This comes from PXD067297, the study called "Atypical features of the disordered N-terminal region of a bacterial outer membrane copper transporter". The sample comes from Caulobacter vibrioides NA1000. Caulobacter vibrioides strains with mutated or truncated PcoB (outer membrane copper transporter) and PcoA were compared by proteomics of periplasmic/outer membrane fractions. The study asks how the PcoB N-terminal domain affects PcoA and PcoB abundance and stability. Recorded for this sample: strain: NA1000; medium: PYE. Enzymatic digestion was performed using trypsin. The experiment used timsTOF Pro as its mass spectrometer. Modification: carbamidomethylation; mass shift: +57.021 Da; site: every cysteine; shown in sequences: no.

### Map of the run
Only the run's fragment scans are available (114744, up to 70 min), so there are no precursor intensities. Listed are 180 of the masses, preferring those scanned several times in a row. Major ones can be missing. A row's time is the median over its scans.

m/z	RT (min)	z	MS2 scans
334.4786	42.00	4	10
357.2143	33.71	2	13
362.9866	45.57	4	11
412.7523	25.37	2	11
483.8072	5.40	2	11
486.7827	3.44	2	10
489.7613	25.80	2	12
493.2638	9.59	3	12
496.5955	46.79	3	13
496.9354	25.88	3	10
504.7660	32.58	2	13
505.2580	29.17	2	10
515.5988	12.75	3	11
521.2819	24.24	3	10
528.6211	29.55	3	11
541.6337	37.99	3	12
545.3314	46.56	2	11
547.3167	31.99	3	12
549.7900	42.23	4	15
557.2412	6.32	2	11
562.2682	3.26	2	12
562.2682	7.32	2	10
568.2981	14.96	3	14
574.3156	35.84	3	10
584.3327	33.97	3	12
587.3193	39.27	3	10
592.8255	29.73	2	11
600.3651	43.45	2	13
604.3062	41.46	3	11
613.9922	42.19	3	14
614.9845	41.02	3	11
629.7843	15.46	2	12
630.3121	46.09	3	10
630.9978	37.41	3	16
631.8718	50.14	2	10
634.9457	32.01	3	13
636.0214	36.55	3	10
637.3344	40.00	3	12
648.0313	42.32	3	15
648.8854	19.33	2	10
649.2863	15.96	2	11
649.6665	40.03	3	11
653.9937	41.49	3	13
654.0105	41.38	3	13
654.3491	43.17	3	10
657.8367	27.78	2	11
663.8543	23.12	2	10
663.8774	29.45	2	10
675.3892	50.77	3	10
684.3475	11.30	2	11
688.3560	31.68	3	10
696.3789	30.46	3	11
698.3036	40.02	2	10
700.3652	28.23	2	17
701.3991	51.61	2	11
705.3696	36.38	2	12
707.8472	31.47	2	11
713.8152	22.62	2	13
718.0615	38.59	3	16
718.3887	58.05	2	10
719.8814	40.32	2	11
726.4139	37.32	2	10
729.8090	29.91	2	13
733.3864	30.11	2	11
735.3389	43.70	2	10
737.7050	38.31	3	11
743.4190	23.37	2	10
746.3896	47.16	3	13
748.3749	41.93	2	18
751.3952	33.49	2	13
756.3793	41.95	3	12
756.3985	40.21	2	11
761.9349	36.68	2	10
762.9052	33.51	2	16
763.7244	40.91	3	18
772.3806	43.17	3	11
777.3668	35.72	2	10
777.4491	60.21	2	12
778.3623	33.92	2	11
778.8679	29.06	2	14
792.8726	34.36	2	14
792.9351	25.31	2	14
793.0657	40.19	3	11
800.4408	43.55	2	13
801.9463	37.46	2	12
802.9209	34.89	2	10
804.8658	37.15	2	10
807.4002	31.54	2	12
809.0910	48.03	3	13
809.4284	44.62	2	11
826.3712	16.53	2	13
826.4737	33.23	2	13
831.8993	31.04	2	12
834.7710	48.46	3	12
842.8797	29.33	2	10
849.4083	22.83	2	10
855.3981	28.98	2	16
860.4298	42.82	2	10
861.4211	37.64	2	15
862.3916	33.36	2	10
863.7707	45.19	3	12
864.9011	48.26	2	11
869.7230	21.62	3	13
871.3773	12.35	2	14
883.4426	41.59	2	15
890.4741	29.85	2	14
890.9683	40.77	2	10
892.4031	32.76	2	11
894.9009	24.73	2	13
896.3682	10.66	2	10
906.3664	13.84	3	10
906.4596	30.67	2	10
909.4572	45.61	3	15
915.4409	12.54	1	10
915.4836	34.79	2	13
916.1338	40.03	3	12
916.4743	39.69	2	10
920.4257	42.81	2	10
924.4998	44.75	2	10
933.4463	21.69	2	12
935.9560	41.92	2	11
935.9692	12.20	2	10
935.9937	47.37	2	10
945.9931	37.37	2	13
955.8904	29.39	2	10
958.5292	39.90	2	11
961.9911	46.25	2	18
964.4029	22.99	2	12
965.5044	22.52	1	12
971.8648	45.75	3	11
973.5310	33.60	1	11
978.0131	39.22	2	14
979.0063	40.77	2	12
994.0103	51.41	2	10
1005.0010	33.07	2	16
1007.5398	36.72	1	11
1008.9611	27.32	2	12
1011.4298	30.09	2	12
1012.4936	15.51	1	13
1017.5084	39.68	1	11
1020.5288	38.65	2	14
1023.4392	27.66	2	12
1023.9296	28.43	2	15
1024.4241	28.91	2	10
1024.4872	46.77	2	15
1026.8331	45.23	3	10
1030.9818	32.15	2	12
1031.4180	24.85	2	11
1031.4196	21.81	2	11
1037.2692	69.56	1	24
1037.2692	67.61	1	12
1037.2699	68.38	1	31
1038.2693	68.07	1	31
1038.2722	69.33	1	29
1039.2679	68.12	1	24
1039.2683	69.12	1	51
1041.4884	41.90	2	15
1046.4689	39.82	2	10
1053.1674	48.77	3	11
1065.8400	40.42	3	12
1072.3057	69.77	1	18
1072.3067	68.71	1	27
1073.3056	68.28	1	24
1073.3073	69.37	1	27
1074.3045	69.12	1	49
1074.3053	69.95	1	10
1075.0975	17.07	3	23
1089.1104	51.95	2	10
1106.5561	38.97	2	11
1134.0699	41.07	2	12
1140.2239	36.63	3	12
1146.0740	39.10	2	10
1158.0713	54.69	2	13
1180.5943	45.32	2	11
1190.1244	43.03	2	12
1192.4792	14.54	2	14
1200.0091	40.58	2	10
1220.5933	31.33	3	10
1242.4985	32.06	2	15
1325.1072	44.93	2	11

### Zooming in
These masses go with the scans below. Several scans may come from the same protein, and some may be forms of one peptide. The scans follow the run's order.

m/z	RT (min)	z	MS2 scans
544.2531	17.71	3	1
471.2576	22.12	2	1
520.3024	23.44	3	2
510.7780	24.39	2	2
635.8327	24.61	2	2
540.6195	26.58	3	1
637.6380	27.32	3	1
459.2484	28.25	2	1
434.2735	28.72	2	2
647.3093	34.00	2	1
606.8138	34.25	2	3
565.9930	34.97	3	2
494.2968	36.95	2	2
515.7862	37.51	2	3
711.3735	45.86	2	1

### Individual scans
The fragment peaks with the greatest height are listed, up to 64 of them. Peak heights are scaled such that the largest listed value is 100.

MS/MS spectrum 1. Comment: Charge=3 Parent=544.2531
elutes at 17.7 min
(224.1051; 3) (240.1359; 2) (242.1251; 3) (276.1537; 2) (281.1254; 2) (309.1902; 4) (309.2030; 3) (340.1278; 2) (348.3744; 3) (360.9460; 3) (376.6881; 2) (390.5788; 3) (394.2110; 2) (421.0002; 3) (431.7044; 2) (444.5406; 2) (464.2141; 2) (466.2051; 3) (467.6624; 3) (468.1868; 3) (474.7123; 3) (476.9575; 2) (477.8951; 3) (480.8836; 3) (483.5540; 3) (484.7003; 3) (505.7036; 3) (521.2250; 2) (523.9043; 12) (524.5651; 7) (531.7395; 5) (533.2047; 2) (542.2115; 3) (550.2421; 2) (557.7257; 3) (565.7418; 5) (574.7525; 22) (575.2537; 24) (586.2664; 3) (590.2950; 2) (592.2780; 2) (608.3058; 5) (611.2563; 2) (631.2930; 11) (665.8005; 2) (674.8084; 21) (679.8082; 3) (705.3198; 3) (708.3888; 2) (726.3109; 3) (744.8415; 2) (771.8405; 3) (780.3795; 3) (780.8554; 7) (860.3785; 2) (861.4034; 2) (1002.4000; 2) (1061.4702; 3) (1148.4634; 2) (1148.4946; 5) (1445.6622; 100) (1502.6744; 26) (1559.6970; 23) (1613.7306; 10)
Peak labels: y2 276.1537, y10-H2O^2 565.7418, y10^2 574.7525, y10^2 M+1 575.2537, y5-H2O 590.2950, y5 608.3058, y11^2 631.2930, y12-H2O^2 665.8005, y12^2 674.8084, y6-H2O 705.3198, y15-NH3^2 771.8405, y7 860.3785, y9 1061.4702, y10 1148.4946, y13 1445.6622, y14 1502.6744, y15 1559.6970
Possible peptides:
- AGGPSISNSHDNFAEK	0.99

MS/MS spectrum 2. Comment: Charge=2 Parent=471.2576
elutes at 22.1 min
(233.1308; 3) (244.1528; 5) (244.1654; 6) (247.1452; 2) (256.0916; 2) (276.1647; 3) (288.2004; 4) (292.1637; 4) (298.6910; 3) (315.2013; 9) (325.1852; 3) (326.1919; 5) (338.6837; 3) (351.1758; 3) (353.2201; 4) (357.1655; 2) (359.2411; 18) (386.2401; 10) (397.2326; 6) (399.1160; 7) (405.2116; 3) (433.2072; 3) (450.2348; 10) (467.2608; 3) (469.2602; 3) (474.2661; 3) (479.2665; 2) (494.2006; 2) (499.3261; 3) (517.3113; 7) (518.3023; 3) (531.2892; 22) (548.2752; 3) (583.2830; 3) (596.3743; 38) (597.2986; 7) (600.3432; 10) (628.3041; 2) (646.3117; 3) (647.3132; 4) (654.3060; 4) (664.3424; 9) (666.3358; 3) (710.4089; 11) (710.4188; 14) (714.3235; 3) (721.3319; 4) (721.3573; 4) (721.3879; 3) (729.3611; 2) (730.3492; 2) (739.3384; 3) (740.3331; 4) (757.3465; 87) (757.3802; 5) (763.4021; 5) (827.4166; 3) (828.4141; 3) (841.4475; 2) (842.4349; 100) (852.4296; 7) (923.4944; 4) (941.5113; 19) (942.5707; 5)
Peak labels: internal T[Dehydrated]DG 256.0916, y2 288.2004, y3 359.2411, b5-H2O 450.2348, y4 474.2661, y5 531.2892, b6 583.2830, y6-H2O 628.3041, y6 646.3117, b7 654.3060, y7 729.3611, y8 842.4349
Possible peptides:
- VLT[Dehydrated]DGDALR	0.75
- VLTD[Dehydrated]GDALR	0.10

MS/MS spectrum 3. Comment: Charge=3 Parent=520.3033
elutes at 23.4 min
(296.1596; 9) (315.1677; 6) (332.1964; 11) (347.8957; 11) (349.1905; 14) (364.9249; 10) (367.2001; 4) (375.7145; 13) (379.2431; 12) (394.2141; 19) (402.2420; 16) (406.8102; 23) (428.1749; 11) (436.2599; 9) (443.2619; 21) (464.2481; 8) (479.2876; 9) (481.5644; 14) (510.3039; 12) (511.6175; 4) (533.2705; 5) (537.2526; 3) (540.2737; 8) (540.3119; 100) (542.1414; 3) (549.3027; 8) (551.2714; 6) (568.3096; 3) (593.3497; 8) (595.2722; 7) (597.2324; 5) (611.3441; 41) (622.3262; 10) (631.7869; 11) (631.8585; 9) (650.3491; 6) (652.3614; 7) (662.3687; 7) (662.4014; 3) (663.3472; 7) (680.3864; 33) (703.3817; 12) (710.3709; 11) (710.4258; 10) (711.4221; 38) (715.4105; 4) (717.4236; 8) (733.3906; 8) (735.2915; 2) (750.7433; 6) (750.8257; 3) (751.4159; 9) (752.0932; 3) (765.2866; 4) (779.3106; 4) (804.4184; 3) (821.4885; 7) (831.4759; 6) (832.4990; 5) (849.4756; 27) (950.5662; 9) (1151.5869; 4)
Peak labels: internal PPT 296.1596, b7^2 332.1964, b8-NH3^2 367.2001, b8^2 375.7145, y4 443.2619, internal PPTPA 464.2481, b11^2 510.3039, y5 540.3119, y6 611.3441, y13^2 631.8585, b14-H2O^2 662.3687, y14^2 680.3864, y7 710.4258, b8-NH3 733.3906, a9 821.4885, b9-H2O 831.4759, b9 849.4756
Possible peptides:
- AKPPTPASVVAPPQAK	0.99

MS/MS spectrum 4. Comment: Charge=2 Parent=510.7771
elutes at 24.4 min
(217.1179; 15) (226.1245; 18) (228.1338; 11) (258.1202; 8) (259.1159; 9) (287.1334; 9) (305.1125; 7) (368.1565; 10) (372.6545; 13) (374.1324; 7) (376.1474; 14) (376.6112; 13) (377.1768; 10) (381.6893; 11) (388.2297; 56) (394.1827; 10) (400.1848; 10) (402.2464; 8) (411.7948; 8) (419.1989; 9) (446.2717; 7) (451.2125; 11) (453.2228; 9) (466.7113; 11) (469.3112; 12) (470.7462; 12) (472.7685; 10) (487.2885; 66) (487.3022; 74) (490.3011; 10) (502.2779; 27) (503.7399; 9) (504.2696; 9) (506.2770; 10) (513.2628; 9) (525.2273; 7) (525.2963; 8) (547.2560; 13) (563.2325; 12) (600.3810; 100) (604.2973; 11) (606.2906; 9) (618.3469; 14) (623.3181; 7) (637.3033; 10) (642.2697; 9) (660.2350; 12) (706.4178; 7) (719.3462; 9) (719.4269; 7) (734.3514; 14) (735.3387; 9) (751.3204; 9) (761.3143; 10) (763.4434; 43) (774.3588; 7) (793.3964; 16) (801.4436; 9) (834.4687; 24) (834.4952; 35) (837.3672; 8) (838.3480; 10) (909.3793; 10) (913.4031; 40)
Peak labels: y4 388.2297, y5 487.3022, y6 600.3810, y7 763.4434
Possible peptides:
- GEAYIVAAAR	0.99

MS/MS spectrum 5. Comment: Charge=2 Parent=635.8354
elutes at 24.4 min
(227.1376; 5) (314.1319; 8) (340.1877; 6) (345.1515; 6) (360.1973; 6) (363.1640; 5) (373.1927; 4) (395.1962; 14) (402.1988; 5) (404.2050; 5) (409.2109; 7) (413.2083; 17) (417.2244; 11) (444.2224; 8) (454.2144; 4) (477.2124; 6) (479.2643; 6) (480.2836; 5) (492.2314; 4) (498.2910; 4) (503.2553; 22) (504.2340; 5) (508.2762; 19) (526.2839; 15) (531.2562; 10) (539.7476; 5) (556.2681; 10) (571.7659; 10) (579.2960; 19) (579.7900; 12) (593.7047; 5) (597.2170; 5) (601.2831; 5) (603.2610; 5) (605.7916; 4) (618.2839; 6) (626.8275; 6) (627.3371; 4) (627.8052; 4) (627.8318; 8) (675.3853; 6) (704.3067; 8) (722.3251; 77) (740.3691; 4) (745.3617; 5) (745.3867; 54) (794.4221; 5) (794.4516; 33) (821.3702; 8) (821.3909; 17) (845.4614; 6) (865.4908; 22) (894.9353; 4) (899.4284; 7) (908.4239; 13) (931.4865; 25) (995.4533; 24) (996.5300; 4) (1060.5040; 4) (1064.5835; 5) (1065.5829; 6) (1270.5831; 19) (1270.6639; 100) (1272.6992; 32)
Peak labels: b3 340.1877, y7^2 373.1927, b4-H2O 409.2109, a5 498.2910, b5-H2O 508.2762, b5 526.2839, y11^2 579.2960, precursor-H2O^2 626.8275, y7 745.3867, y9 931.4865, precursor 1270.6639
Possible peptides:
- LPESVPATSVDR	0.90
Apparently also in the isolation window: GAFSSVSMSGGAGR, 2+, precursor 635.79. Ions: y4 360.1973, y5 417.2244, y8 722.3251, y9 821.3909, y10 908.4239, y11 995.4533

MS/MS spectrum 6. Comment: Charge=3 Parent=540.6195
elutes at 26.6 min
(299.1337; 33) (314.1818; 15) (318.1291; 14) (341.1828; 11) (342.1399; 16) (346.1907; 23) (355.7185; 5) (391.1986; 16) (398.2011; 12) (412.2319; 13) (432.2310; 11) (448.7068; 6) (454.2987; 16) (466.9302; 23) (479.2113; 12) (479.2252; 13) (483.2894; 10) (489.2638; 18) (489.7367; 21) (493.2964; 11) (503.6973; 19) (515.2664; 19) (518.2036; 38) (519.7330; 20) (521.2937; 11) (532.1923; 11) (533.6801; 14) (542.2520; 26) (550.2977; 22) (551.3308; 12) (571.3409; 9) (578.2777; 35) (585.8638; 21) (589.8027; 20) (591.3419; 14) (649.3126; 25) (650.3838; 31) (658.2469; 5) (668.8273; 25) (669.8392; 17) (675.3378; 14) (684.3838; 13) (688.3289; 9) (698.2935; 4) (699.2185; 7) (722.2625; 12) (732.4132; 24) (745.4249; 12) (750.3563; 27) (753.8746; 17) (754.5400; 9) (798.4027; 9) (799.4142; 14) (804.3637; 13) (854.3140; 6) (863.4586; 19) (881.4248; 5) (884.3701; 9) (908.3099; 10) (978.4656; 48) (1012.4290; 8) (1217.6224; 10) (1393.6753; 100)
Peak labels: y7^2 432.2310, y8^2 489.7367, y4 578.2777, y10^2 589.8027, y5 649.3126, y12^2 668.8273, y13-H2O^2 688.3289, y6 750.3563, y14^2 753.8746, y7 863.4586, y8 978.4656, y13 1393.6753
Possible peptides:
- LLGASTVDLTAEHHR	0.99

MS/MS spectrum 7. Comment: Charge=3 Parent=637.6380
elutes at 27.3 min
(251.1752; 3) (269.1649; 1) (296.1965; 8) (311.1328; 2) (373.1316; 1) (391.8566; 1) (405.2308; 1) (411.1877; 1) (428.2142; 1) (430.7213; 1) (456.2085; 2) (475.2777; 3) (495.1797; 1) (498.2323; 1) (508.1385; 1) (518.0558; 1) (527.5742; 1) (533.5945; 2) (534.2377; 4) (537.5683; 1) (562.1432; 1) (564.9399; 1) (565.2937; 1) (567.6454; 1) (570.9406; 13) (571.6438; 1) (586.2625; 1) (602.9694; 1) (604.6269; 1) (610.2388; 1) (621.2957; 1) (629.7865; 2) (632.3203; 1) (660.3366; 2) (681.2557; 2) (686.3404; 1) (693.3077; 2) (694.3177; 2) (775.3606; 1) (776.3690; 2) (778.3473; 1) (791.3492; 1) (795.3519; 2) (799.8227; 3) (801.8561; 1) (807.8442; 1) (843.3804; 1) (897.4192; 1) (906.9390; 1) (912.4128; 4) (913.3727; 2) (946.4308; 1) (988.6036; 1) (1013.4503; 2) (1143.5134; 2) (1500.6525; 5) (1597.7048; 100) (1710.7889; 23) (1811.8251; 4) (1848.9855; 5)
Peak labels: b3-H2O 296.1965, internal ADEG 373.1316, internal PDGSV 456.2085, y9-H2O^2 498.2323, b6-H2O 565.2937, y11^2 621.2957, y6 660.3366, y13^2 693.3077, y7 775.3606, y17-H2O^2 897.4192, y8 912.4128, y9 1013.4503, y14 1500.6525, y15 1597.7048, y16 1710.7889, y17 1811.8251
Possible peptides:
- VTLPDGSVETHDADEGIR	0.99

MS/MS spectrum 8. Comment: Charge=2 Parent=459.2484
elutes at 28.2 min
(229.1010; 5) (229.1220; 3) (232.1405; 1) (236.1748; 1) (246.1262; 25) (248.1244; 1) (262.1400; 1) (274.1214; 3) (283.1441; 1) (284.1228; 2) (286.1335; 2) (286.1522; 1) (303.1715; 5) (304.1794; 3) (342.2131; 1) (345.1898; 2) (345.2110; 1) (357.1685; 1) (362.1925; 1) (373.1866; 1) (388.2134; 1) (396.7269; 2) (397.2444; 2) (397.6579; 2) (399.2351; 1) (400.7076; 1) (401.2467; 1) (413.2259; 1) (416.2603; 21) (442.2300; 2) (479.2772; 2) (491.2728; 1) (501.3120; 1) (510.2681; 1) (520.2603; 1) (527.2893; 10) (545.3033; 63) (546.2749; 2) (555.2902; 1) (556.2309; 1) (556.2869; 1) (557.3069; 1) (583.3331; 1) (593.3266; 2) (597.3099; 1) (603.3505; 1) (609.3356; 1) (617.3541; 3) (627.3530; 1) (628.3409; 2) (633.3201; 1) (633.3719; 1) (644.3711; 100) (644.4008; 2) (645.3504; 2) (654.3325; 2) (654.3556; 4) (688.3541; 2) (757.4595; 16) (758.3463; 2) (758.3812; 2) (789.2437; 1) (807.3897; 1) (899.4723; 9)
Peak labels: y2 232.1405, a2 246.1262, b2 274.1214, y3-NH3 286.1522, a3 345.1898, b3 373.1866, y4-NH3 399.2351, y4 416.2603, y5-H2O 527.2893, y5 545.3033, b5-H2O 597.3099, y6-NH3 627.3530, y6 644.3711, y7 757.4595
Possible peptides:
- CLVELAGR	0.99

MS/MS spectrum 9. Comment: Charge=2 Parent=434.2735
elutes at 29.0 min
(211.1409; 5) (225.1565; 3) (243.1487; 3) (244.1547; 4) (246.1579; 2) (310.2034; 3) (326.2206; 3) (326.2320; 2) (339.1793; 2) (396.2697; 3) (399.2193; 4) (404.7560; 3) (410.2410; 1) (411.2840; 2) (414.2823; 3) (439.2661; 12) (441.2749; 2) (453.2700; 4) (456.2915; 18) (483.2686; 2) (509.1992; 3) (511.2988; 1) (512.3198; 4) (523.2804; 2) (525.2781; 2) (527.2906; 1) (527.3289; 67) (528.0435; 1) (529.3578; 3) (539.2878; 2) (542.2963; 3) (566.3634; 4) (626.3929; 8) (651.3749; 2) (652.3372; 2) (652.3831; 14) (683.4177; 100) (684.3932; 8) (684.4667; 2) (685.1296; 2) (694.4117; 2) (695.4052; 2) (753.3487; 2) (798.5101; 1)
Peak labels: y2 246.1579, y4-NH3 439.2661, y4 456.2915, y5 527.3289, y6 626.3929, y7 683.4177
Possible peptides:
- ALGVAPLAR	0.99

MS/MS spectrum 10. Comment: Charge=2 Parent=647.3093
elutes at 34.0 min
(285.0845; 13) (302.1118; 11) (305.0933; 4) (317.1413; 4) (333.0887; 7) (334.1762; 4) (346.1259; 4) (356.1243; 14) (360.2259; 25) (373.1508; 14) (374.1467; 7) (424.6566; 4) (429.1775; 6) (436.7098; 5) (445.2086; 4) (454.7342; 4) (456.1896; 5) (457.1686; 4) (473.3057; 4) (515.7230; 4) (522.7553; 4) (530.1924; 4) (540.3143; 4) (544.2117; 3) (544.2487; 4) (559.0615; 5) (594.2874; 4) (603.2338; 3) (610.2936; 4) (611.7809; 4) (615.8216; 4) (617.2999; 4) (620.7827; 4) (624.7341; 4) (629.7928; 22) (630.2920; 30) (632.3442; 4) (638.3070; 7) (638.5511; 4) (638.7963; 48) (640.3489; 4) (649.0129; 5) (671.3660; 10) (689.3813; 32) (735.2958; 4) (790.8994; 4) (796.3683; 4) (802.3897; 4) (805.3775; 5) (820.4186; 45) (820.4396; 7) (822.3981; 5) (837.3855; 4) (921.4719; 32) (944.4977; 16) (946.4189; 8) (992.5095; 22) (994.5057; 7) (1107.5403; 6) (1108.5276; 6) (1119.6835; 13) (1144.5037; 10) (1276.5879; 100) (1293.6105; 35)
Peak labels: b2 302.1118, y4 360.2259, b3 373.1508, b4-H2O 456.1896, y5 473.3057, precursor-H2O^2 638.3070, precursor-NH3^2 638.7963, y7-H2O 671.3660, y7 689.3813, y8 820.4186, y9 921.4719, y10 992.5095, y11 1107.5403, precursor 1293.6105
Possible peptides:
- WDATMESIGGVK	0.99

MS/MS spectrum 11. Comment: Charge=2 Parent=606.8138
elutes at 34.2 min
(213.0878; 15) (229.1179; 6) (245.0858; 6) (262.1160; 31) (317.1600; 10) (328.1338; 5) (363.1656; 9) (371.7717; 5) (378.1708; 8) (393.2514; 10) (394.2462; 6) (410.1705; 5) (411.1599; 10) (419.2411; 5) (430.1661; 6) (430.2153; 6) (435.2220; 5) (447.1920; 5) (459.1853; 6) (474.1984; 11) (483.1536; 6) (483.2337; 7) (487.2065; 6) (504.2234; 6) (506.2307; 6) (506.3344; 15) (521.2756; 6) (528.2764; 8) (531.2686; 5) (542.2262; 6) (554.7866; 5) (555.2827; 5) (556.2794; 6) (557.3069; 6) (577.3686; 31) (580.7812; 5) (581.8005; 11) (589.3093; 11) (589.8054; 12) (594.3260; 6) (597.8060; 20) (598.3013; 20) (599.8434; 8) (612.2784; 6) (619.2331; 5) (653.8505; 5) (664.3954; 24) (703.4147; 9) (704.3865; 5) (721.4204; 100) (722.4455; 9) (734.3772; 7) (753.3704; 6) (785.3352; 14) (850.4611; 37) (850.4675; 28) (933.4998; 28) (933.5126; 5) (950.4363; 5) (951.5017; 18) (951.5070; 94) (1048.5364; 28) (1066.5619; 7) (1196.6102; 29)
Peak labels: b2 262.1160, b3 363.1656, y3 393.2514, b4-H2O 474.1984, y4 506.3344, y5 577.3686, precursor-H2O^2 597.8060, precursor-NH3^2 598.3013, b6-NH3 619.2331, y6 664.3954, y7-H2O 703.4147, y7-NH3 704.3865, y7 721.4204, y8 850.4675, y9-H2O 933.4998, b9-NH3 950.4363, y9 951.5070, y10-NH3 1048.5364
Possible peptides:
- FNTEGSALFVK	0.99

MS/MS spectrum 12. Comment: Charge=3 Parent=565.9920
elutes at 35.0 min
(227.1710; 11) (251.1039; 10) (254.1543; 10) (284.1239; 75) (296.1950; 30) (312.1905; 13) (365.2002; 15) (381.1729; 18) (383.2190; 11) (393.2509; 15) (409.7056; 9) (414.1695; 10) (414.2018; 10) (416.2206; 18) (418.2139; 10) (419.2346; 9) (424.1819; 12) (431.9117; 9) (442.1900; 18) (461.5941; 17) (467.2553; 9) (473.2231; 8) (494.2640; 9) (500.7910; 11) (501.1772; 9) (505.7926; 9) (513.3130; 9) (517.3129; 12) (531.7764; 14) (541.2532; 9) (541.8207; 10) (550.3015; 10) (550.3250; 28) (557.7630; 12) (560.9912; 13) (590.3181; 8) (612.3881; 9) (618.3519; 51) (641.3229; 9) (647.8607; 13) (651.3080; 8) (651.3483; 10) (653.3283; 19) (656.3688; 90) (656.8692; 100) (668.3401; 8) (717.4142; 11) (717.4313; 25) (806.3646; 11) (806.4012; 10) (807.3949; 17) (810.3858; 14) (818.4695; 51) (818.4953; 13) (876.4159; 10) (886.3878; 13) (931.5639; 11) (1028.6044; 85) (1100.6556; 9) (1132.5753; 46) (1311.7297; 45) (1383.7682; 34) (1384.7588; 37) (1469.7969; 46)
Peak labels: b2 227.1710, internal APD 284.1239, b3-H2O 296.1950, internal PIT 312.1905, y13^3 461.5941, internal PDAPI 494.2640, y4 517.3129, y10-NH3^2 541.8207, y10^2 550.3250, y5 618.3519, y12-NH3^2 647.8607, y12^2 656.3688, y12^2 M+1 656.8692, y6 717.4313, y7 818.4695, y8 931.5639, y9 1028.6044, y12 1311.7297, y14 1469.7969
Possible peptides:
- LLSAPDAPITVTVDRK	0.50
- LISAPDAPITVTVDRK	0.50

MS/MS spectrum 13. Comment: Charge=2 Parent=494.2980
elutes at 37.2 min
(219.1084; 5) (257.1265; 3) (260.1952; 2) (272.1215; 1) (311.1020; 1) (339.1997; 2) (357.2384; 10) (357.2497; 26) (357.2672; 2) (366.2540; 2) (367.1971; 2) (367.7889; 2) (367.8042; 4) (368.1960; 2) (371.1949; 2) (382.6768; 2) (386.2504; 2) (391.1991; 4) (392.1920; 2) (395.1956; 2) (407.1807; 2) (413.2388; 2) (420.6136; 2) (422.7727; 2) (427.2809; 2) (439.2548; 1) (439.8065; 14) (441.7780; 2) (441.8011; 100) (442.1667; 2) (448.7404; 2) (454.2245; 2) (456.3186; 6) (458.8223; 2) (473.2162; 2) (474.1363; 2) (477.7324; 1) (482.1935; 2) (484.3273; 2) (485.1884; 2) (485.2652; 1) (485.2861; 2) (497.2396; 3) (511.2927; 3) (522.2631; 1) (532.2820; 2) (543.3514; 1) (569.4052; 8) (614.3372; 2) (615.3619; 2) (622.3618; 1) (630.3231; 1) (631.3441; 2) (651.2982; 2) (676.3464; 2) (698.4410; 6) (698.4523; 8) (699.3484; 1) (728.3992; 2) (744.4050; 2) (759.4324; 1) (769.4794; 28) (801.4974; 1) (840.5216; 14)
Peak labels: y2 260.1952, y3 357.2497, internal AEIV 413.2388, internal EIVP 439.2548, y4 456.3186, precursor-H2O^2 485.2861, b5 532.2820, y5 569.4052, b6 631.3441, y6 698.4410, b7 728.3992, y7 769.4794, y8 840.5216
Possible peptides:
- FAAEIVPIK	0.99

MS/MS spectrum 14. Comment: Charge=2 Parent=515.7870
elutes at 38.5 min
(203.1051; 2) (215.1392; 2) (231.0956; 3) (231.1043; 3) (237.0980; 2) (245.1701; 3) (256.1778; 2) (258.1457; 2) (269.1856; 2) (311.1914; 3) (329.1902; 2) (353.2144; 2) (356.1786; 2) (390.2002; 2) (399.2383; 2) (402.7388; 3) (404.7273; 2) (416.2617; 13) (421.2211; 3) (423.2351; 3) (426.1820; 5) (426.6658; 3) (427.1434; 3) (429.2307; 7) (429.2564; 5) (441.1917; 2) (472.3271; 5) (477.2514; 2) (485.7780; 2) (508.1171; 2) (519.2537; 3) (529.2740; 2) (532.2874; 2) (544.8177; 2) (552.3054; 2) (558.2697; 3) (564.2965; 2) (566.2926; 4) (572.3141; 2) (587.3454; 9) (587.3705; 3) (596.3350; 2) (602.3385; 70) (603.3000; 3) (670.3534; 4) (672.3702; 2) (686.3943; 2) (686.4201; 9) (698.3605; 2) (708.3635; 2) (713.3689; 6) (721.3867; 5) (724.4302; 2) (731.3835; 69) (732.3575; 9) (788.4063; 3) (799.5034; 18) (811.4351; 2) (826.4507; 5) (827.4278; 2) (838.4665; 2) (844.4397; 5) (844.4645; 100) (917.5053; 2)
Peak labels: y3-NH3 399.2383, y3 416.2617, b4 429.2307, y4 602.3385, y5-H2O 713.3689, y5 731.3835, y6-H2O 826.4507, y6-NH3 827.4278, y6 844.4645
Possible peptides:
- SVLEWQLR	0.99

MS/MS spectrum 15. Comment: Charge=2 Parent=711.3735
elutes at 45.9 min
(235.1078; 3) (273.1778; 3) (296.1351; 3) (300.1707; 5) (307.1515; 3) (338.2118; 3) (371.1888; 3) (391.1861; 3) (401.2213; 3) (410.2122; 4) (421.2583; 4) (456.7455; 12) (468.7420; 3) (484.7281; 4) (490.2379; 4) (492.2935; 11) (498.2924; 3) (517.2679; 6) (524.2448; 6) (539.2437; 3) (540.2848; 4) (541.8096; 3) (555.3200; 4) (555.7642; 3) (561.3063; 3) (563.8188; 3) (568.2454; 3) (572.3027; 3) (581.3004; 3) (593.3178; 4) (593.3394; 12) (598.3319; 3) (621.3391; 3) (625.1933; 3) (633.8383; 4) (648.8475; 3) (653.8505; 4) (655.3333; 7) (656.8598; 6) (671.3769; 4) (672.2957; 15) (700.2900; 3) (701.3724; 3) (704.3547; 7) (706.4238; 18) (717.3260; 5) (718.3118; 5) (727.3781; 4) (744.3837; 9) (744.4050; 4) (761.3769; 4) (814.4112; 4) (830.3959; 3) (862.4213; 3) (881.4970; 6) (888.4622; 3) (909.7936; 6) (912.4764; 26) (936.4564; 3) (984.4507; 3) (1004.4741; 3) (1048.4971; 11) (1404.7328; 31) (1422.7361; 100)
Peak labels: y11^2 581.3004, y7 704.3547, y8 761.3769, y9 862.4213, b9 1048.4971
Possible peptides:
- LFLWTGTNDGLGK	0.90

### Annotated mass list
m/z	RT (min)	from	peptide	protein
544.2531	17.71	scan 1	AGGPSISNSHDNFAEK	phospholipase C (A0A0H3CCF7)
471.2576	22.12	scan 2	VLT[Dehydrated]DGDALR (site uncertain)	Nucleotidyltransferase family protein (A0A0H3C7D9)
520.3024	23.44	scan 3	AKPPTPASVVAPPQAK	phospholipase C (A0A0H3CCF7)
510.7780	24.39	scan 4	GEAYIVAAAR	3-ketoacyl-CoA thiolase (A0A0H3C6D4)
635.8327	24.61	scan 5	LPESVPATSVDR	3-ketoacyl-CoA thiolase (A0A0H3C6D4)
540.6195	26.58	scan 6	LLGASTVDLTAEHHR	phospholipase C (A0A0H3CCF7)
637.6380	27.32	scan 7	VTLPDGSVETHDADEGIR	3-ketoacyl-CoA thiolase (A0A0H3C6D4)
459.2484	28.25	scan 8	CLVELAGR	Nucleotidyltransferase family protein (A0A0H3C7D9)
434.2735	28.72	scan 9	ALGVAPLAR	3-ketoacyl-CoA thiolase (A0A0H3C6D4)
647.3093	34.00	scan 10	WDATMESIGGVK	3-ketoacyl-CoA thiolase (A0A0H3C6D4)
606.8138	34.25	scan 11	FNTEGSALFVK	Nucleotidyltransferase family protein (A0A0H3C7D9)
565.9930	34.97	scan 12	LLSAPDAPITVTVDRK (I or L uncertain)	Nucleotidyltransferase family protein (A0A0H3C7D9)
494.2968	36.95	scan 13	FAAEIVPIK	3-ketoacyl-CoA thiolase (A0A0H3C6D4)
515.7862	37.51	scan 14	SVLEWQLR	Nucleotidyltransferase family protein (A0A0H3C7D9)
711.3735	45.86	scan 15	LFLWTGTNDGLGK	phospholipase C (A0A0H3CCF7)

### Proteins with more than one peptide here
- Scans 1, 3, 6 and 15: 4 peptides of phospholipase C (CCNA_03126, A0A0H3CCF7). These scans cover residues 180-208, 363-377 and 485-500 of its 686 residues.
- Scans 2, 8, 11, 12 and 14: 5 peptides of Nucleotidyltransferase family protein (CCNA_01210, A0A0H3C7D9). These scans cover residues 27-42, 123-138, 149-157 and 176-186 of its 253 residues.
- Scans 4, 5, 7, 9, 10 and 13: 6 peptides of 3-ketoacyl-CoA thiolase (CCNA_00820, A0A0H3C6D4). These scans cover residues 2-11, 76-87, 193-231 and 264-272 of its 390 residues.